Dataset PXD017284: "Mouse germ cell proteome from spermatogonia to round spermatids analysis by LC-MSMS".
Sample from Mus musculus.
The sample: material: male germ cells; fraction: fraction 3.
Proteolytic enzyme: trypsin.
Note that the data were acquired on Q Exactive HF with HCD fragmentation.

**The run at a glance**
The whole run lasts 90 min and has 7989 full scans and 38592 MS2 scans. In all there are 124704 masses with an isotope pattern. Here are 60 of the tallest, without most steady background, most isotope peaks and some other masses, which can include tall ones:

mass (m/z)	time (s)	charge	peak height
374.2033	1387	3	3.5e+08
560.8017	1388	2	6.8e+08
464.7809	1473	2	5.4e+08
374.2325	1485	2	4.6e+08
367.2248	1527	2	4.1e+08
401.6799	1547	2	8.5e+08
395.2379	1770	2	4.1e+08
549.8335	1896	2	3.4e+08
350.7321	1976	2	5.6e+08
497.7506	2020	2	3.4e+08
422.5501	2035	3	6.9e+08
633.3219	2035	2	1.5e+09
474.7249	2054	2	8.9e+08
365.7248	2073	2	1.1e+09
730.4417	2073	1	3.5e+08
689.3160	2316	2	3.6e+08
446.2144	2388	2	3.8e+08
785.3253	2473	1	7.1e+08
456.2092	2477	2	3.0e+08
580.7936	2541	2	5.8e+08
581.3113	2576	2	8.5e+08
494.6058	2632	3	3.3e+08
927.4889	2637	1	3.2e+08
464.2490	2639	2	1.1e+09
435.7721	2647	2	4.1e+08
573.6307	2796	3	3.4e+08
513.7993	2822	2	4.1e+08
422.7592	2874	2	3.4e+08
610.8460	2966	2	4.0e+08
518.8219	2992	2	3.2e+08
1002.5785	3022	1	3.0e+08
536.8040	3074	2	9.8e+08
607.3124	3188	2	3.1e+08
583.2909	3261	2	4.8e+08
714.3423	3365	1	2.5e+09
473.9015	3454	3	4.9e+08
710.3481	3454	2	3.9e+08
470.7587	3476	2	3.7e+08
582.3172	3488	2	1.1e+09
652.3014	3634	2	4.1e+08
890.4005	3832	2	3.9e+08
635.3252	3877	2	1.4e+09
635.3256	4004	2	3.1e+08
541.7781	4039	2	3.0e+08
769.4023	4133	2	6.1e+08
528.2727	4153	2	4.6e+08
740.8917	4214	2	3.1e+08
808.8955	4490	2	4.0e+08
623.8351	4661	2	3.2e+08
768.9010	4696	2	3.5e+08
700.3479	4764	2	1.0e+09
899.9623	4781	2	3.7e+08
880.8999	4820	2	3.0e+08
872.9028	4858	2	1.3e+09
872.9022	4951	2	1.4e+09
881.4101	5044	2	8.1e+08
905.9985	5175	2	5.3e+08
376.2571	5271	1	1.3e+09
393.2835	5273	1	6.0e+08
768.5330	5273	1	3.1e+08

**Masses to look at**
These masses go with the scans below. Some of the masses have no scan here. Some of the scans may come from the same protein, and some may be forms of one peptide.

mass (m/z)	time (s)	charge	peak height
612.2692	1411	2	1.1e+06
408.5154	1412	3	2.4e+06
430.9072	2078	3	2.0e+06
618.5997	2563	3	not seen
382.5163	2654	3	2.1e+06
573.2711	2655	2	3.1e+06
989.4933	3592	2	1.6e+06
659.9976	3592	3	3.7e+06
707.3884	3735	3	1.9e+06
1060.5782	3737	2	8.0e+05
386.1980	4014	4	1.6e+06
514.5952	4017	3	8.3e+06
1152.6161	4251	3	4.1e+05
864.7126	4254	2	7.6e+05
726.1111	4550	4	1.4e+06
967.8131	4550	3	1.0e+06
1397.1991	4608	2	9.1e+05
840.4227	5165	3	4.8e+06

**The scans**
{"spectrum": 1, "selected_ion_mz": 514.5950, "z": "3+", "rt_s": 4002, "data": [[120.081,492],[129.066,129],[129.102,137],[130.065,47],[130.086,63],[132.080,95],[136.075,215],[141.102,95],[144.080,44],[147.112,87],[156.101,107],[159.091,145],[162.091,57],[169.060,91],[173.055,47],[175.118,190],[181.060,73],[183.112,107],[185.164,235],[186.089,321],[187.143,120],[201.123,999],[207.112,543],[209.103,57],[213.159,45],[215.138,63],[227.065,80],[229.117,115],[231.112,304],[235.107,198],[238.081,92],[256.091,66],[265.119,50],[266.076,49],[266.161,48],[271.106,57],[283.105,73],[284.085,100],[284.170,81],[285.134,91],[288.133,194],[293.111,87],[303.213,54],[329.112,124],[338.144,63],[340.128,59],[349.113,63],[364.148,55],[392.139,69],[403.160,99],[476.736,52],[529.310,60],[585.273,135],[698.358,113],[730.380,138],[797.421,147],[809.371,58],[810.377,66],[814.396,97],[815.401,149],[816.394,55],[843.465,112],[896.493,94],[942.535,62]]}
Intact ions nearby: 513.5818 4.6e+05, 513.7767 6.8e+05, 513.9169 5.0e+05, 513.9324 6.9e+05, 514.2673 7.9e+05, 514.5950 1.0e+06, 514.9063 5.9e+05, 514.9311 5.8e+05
Fragment matches: 147.112 (y1); 284.170 (y2); 815.401 (y7); 476.736 (y8++); 229.117 (b2); 129.102 (y1-H2O); 130.086 (y1-NH3); 266.161 (y2-H2O); 201.123 (a2); 120.081 (Imm-F)
Peptide matches:
- DITLFHAMDTLHK (prob. 90%)
Looks chimeric with: DLGATWVVLGHSER (3+), giving 175.118 (y1); 585.273 (y5); 698.358 (y6); 797.421 (y7); 896.493 (y8)

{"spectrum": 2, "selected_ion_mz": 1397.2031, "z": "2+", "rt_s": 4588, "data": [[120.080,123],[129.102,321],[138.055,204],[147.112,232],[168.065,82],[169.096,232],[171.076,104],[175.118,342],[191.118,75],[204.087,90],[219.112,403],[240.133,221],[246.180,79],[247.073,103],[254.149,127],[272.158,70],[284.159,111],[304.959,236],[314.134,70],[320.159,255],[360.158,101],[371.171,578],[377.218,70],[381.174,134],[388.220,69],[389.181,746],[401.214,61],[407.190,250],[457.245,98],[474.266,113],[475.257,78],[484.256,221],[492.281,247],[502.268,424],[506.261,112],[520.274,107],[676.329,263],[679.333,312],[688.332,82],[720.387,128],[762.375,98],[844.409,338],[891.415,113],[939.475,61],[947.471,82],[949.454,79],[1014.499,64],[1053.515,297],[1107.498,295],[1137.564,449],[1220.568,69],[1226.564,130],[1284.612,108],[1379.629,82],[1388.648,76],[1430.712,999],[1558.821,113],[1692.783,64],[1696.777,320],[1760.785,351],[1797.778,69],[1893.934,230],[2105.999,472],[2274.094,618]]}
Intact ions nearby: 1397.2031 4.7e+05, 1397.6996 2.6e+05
Fragment matches: 147.112 (y1); 246.180 (y2); 377.218 (y3); 506.261 (y4); 762.375 (y6); 891.415 (y7); 1107.498 (y9); 1220.568 (y10); 1430.712 (y12); 1558.821 (y13); 1893.934 (y16); 947.471 (y16++); 2105.999 (y18); 1053.515 (y18++); 2274.094 (y20); 1137.564 (y20++); 219.112 (b2); 320.159 (b3); 407.190 (b4); 520.274 (b5); 129.102 (y1-H2O); 389.181 (b4-H2O); 502.268 (b5-H2O); 191.118 (a2); 492.281 (a5); 169.096 (internal PA); 314.134 (internal PDT); 360.158 (internal EMV); 381.174 (internal PAPD); 676.329 (internal PDTSFK); 120.080 (Imm-F)
Peptide matches:
- AFTSLPAPDTSFKPLLSEEQQEMVK (prob. 99%)

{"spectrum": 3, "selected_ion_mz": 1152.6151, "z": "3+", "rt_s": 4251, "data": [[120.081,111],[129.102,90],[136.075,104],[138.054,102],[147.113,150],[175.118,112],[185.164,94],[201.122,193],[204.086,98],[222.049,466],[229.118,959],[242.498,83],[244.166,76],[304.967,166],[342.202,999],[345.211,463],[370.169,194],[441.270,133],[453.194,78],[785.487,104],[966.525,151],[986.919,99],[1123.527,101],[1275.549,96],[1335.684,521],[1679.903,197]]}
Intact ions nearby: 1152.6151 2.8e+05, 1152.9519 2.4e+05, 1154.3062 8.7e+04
Fragment matches: 147.113 (y1); 345.211 (y3); 785.487 (y7); 1679.903 (y16); 229.118 (b2); 342.202 (b3); 441.270 (b4); 1335.684 (b13); 129.102 (y1-H2O); 201.122 (a2); 370.169 (internal PTGN)
Peptide matches:
- DLIVPTGNPQDGKDLIVPTGNPQDGKDLIVPTK at M+1 (prob. 90%)

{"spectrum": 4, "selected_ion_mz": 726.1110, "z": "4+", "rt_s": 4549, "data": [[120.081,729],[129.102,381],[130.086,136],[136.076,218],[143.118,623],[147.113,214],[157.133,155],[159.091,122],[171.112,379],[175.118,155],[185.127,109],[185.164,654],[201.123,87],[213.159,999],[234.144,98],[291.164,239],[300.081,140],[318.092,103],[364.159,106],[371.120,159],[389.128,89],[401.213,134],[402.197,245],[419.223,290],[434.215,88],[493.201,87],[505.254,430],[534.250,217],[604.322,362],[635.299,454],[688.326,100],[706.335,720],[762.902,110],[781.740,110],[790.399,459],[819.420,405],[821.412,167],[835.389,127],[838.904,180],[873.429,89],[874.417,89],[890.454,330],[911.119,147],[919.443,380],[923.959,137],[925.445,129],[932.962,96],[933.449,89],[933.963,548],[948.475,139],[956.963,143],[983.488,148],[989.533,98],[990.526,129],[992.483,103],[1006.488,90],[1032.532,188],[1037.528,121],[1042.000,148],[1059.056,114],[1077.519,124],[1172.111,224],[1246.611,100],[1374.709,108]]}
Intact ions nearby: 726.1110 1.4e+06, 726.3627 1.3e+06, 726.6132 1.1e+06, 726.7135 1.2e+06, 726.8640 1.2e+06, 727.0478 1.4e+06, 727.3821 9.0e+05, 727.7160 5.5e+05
Fragment matches: 147.113 (y1); 234.144 (y2); 291.164 (y3); 419.223 (y4); 534.250 (y5); 635.299 (y6); 706.335 (y7); 819.420 (y8); 890.454 (y9); 1037.528 (y10); 990.526 (y19++); 1059.056 (y20++); 1172.111 (y22++); 781.740 (y22+++); 911.119 (y26+++); 171.112 (b2); 932.962 (b18++); 1006.488 (b19++); 1042.000 (b20++); 129.102 (y1-H2O); 130.086 (y1-NH3); 401.213 (y4-H2O); 402.197 (y4-NH3); 688.326 (y7-H2O); 873.429 (y9-NH3); 923.959 (b18-H2O++); 143.118 (a2); 157.133 (internal AL-CO); 185.127 (internal AL); 201.123 (internal LS); 300.081 (internal N(deam)DS-H2O); 318.092 (internal N(deam)DS); 364.159 (internal PEH); 389.128 (internal AN(deam)DS); 120.081 (Imm-F)
Peptide matches:
- VAN(deam)DSAPEHALRPGFLSTFALATDQGSK (prob. 90%)

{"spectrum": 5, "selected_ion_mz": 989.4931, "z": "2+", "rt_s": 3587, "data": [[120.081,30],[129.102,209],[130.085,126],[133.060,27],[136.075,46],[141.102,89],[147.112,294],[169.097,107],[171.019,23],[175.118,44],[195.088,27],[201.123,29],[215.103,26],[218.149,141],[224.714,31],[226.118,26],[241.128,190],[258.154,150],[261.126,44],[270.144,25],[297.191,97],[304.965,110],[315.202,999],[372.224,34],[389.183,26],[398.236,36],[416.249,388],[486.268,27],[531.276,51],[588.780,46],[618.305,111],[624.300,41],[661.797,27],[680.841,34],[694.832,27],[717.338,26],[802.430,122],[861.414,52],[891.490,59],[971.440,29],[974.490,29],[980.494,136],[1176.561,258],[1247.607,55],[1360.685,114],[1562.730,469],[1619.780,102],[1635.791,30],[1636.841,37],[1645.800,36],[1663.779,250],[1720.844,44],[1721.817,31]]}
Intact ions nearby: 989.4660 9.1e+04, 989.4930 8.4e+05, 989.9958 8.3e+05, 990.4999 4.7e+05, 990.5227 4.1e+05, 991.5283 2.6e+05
Fragment matches: 147.112 (y1); 218.149 (y2); 315.202 (y3); 416.249 (y4); 531.276 (y5); 618.305 (y6); 802.430 (y8); 1720.844 (y17); 258.154 (b2); 861.414 (b8); 974.490 (b9); 1176.561 (b11); 588.780 (b11++); 1247.607 (b12); 624.300 (b12++); 1360.685 (b13); 680.841 (b13++); 1562.730 (b15); 1663.779 (b16); 129.102 (y1-H2O); 130.085 (y1-NH3); 201.123 (y2-NH3); 297.191 (y3-H2O); 398.236 (y4-H2O); 241.128 (b2-NH3); 1645.800 (b16-H2O); 1635.791 (a16); 980.494 (precursor-H2O++); 141.102 (internal PA-CO); 169.097 (internal PA); 270.144 (internal TPA); 389.183 (internal PGSF); 120.081 (Imm-F)
Peptide matches:
- TRPGSFQSLSDALSDTPAK (prob. 99%)

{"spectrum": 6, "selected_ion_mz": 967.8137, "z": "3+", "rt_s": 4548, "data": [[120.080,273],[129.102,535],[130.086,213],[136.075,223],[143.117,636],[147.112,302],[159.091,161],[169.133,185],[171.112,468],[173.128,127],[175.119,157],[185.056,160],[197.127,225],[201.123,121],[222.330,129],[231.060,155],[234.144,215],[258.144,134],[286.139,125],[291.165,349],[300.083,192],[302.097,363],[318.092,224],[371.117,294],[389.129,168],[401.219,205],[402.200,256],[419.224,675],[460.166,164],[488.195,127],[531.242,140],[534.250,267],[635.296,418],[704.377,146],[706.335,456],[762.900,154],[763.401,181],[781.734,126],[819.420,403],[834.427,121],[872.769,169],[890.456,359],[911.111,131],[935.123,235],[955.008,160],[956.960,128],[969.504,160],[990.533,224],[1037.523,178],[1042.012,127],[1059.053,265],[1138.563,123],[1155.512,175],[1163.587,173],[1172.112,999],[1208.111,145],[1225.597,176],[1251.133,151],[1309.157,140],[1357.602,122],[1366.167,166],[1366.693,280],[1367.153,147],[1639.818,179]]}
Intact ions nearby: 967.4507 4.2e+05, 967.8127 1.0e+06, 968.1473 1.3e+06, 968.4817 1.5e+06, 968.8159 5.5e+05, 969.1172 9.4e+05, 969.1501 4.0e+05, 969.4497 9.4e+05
The same neutral mass as scan 4, at another charge and at about the same time. The peaks in common include that scan's y7, y8, y9, y10, y19++, y20++, y22++ and y26+++.
Fragment matches: 147.112 (y1); 234.144 (y2); 291.165 (y3); 419.224 (y4); 534.250 (y5); 635.296 (y6); 706.335 (y7); 819.420 (y8); 890.456 (y9); 1037.523 (y10); 1138.563 (y11); 1225.597 (y12); 1639.818 (y16); 955.008 (y18++); 990.533 (y19++); 1059.053 (y20++); 1172.112 (y22++); 1251.133 (y24++); 872.769 (y25+++); 1366.167 (y26++); 911.111 (y26+++); 171.112 (b2); 286.139 (b3); 488.195 (b5); 1042.012 (b20++); 129.102 (y1-H2O); 130.086 (y1-NH3); 401.219 (y4-H2O); 402.200 (y4-NH3); 1163.587 (y22-NH3++); 143.117 (a2); 258.144 (a3); 173.128 (internal LS-CO); 201.123 (internal LS); 231.060 (internal N(deam)D); 300.083 (internal N(deam)DS-H2O); 302.097 (internal AN(deam)D); 318.092 (internal N(deam)DS); 389.129 (internal AN(deam)DS); 704.377 (internal PEHALR); 120.080 (Imm-F)
Peptide matches:
- VAN(deam)DSAPEHALRPGFLSTFALATDQGSK (prob. 98%)

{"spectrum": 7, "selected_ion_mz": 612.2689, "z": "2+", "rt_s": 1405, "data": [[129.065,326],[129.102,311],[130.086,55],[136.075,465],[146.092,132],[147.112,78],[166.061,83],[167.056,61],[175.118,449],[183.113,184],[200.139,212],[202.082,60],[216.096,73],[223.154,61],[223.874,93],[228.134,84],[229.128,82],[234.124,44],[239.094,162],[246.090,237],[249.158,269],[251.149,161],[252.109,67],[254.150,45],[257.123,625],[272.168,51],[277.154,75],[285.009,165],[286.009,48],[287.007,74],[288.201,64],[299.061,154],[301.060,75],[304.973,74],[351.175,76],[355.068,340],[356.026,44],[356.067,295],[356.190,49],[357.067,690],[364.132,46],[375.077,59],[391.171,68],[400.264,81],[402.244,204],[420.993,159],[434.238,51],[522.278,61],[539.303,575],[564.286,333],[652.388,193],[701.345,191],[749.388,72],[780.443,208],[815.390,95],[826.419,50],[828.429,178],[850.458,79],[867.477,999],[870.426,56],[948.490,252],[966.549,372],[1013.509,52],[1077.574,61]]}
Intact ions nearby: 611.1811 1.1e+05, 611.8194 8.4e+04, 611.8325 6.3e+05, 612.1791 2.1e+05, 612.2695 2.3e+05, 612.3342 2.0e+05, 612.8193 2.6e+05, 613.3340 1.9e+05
Fragment matches: 175.118 (y1); 564.286 (y5); 701.345 (y6); 351.175 (y6++); 815.390 (y7); 246.090 (b2); 136.075 (Imm-Y)
Peptide matches:
- MNYNHGFQGR (prob. 98%)
Looks chimeric with: GAQVSQIHNIR (2+), giving 129.065 (b2); 257.123 (b3); 288.201 (y2); 356.190 (b4); 402.244 (y3); 539.303 (y4); 652.388 (y5); 780.443 (y6); 867.477 (y7); 966.549 (y8)

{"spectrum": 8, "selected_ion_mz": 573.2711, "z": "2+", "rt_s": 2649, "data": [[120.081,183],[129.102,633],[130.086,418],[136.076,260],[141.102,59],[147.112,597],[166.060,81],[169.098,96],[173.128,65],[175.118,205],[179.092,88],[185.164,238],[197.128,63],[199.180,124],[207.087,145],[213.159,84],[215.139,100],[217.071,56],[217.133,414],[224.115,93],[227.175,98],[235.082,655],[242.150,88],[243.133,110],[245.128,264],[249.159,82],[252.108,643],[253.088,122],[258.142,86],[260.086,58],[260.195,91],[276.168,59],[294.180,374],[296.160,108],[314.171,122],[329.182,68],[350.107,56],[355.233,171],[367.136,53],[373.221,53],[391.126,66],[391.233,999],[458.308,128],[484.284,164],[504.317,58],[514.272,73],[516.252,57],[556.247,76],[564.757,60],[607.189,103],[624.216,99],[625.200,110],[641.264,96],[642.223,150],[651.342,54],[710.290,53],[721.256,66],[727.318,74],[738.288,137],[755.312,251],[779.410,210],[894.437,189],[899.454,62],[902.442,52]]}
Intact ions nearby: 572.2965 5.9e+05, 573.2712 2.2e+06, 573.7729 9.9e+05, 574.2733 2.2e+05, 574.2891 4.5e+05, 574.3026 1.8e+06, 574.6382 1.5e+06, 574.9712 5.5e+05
Fragment matches: 147.112 (y1); 294.180 (y2); 391.233 (y3); 504.317 (y4); 779.410 (y7); 894.437 (y8); 516.252 (y9++); 252.108 (b2); 367.136 (b3); 642.223 (b6); 755.312 (b7); 129.102 (y1-H2O); 130.086 (y1-NH3); 276.168 (y2-H2O); 373.221 (y3-H2O); 235.082 (b2-NH3); 350.107 (b3-NH3); 624.216 (b6-H2O); 625.200 (b6-NH3); 738.288 (b7-NH3); 224.115 (a2); 727.318 (a7); 564.757 (precursor-NH3++); 217.133 (internal PF-CO); 245.128 (internal PF); 260.086 (internal N(deam)GS); 391.126 (internal N(deam)GSM); 120.081 (Imm-F)
Peptide matches:
- NHN(deam)GSMLPFK (prob. 99%)

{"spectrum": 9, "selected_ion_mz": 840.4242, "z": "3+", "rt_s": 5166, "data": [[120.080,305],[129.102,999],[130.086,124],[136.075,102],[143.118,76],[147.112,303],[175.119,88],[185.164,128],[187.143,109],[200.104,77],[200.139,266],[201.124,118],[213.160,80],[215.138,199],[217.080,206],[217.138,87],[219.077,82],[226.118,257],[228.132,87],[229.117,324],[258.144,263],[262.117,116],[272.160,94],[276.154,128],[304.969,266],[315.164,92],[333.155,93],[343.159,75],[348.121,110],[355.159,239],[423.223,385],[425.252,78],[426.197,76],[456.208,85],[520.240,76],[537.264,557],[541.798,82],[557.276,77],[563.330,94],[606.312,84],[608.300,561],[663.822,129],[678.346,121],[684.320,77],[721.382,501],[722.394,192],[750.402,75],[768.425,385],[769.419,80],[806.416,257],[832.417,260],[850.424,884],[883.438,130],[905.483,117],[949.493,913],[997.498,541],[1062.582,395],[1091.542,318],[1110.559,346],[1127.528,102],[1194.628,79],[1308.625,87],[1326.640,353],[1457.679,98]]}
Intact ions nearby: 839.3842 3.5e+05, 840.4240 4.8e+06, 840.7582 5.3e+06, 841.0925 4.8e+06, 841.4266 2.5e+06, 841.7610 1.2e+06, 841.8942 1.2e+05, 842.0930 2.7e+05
Fragment matches: 147.112 (y1); 276.154 (y2); 423.223 (y3); 537.264 (y4); 608.300 (y5); 721.382 (y6); 850.424 (y7); 949.493 (y8); 1062.582 (y9); 1308.625 (y11); 200.139 (b2); 425.252 (b4); 768.425 (b7); 883.438 (b8); 997.498 (b10); 1110.559 (b11); 606.312 (b12++); 1326.640 (b13); 663.822 (b13++); 1457.679 (b14); 129.102 (y1-H2O); 130.086 (y1-NH3); 258.144 (y2-H2O); 520.240 (y4-NH3); 832.417 (y7-H2O); 750.402 (b7-H2O); 185.164 (internal LV-CO); 187.143 (internal TL-CO); 201.124 (internal LN(deam)-CO); 213.160 (internal LV); 215.138 (internal TL); 217.080 (internal TD); 226.118 (internal PQ); 228.132 (internal GGI); 229.117 (internal LN(deam)); 262.117 (internal NF); 272.160 (internal GIT); 333.155 (internal ANF); 343.159 (internal LN(deam)GG); 348.121 (internal TDM); 355.159 (internal PQE); 426.197 (internal APQE); 456.208 (internal PQET); 684.320 (internal PQETLN(deam)); 120.080 (Imm-F)
Peptide matches:
- KAPQETLN(deam)GGITDMLVELANFEK (prob. 98%)

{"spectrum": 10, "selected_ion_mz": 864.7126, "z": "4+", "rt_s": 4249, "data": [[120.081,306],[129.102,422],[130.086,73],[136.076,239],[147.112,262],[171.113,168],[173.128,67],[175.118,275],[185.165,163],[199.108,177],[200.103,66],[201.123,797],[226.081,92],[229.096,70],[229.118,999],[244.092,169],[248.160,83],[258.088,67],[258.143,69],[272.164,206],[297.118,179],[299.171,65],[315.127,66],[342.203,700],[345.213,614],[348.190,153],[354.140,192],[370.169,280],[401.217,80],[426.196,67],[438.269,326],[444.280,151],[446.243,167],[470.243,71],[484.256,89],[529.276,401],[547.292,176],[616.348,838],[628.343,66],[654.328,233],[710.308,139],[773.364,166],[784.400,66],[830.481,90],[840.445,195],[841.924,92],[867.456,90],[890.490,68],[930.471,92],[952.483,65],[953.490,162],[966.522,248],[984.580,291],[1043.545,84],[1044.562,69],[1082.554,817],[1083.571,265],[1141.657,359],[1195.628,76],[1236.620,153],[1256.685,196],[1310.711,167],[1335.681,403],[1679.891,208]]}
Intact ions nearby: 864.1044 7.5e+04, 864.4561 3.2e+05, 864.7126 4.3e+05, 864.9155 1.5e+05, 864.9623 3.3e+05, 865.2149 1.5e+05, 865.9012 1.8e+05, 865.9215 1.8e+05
Fragment matches: 147.112 (y1); 248.160 (y2); 345.213 (y3); 444.280 (y4); 1310.711 (y12); 1679.891 (y16); 840.445 (y16++); 229.118 (b2); 342.203 (b3); 1335.681 (b13); 129.102 (y1-H2O); 130.086 (y1-NH3); 201.123 (a2); 370.169 (internal PTGN)
Peptide matches:
- DLIVPTGNPQDGKDLIVPTGNPQDGKDLIVPTK at M+1 (prob. 90%)

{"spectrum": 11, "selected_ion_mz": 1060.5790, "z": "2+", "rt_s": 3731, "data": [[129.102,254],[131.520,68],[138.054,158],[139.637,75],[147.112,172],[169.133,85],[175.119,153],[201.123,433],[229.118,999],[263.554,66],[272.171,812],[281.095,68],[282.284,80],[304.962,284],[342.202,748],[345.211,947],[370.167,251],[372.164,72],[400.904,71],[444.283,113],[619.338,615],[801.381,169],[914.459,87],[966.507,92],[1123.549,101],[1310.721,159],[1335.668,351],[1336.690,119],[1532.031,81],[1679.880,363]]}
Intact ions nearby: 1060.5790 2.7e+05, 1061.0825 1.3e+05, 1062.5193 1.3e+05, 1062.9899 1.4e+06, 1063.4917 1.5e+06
Fragment matches: 147.112 (y1); 345.211 (y3); 444.283 (y4); 1310.721 (y12); 1679.880 (y16); 229.118 (b2); 342.202 (b3); 1335.668 (b13); 129.102 (y1-H2O); 201.123 (a2); 370.167 (internal PTGN)
Peptide matches:
- DLIVPTGNPQDGKDLIVPTK (prob. 90%)

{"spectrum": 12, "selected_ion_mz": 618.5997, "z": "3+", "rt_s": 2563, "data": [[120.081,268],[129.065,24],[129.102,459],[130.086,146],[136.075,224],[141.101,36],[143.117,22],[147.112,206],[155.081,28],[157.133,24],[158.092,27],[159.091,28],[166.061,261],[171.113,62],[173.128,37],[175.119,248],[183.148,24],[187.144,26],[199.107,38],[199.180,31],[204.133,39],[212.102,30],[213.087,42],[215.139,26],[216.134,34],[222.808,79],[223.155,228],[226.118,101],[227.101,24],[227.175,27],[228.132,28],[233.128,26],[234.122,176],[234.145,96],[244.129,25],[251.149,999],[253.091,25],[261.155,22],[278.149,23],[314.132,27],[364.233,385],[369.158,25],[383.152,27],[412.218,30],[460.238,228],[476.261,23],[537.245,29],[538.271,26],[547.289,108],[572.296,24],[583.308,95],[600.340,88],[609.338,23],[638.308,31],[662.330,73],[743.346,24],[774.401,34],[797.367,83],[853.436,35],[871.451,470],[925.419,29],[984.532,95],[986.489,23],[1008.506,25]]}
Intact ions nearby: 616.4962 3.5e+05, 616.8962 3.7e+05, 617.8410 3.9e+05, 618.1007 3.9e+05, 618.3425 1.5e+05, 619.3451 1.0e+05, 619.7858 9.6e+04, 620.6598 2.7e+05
Fragment matches: 147.112 (y1); 278.149 (y2); 537.245 (y5); 797.367 (y7); 925.419 (y9); 383.152 (b6++); 129.102 (y1-H2O); 130.086 (y1-NH3); 120.081 (Imm-F); 136.075 (Imm-Y)
Peptide matches:
- NNHFDHYGAPYAMGMK at M+1 (prob. 65%)

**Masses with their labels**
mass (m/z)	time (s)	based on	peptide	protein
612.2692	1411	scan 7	MNYNHGFQGR	Nxf2
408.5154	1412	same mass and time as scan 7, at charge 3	MNYNHGFQGR	Nxf2
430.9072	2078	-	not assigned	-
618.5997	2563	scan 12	NNHFDHYGAPYAMGMK at M+1 (uncertain)	Nxf2, if the peptide is right
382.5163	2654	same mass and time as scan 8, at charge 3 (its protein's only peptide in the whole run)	NHN(deam)GSMLPFK	Agpat1 (rests on one peptide)
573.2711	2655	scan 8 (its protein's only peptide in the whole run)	NHN(deam)GSMLPFK	Agpat1 (rests on one peptide)
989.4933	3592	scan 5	TRPGSFQSLSDALSDTPAK	Vipas39
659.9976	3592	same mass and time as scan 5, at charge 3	TRPGSFQSLSDALSDTPAK	Vipas39
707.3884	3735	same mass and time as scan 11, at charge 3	DLIVPTGNPQDGKDLIVPTK	Nxf2
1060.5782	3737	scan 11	DLIVPTGNPQDGKDLIVPTK	Nxf2
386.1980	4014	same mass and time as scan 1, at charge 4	DITLFHAMDTLHK	Mta1
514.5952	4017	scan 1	DITLFHAMDTLHK	Mta1
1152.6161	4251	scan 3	DLIVPTGNPQDGKDLIVPTGNPQDGKDLIVPTK at M+1	Nxf2
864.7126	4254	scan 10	DLIVPTGNPQDGKDLIVPTGNPQDGKDLIVPTK at M+1	Nxf2
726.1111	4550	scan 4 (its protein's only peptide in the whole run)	VAN(deam)DSAPEHALRPGFLSTFALATDQGSK	Lamtor3 (rests on one peptide)
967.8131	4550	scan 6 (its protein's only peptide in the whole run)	VAN(deam)DSAPEHALRPGFLSTFALATDQGSK	Lamtor3 (rests on one peptide)
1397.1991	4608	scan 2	AFTSLPAPDTSFKPLLSEEQQEMVK	Nxf2
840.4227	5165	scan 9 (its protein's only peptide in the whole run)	KAPQETLN(deam)GGITDMLVELANFEK	Polb (rests on one peptide)

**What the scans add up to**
- Scans 2, 3, 7, 10 and 11: 4 peptides of Tip-associated protein (Nxf2, Q4ZGD8). These scans cover residues 47-56, 400-432 and 621-645 of its 691 residues. Scan 12 may belong here too.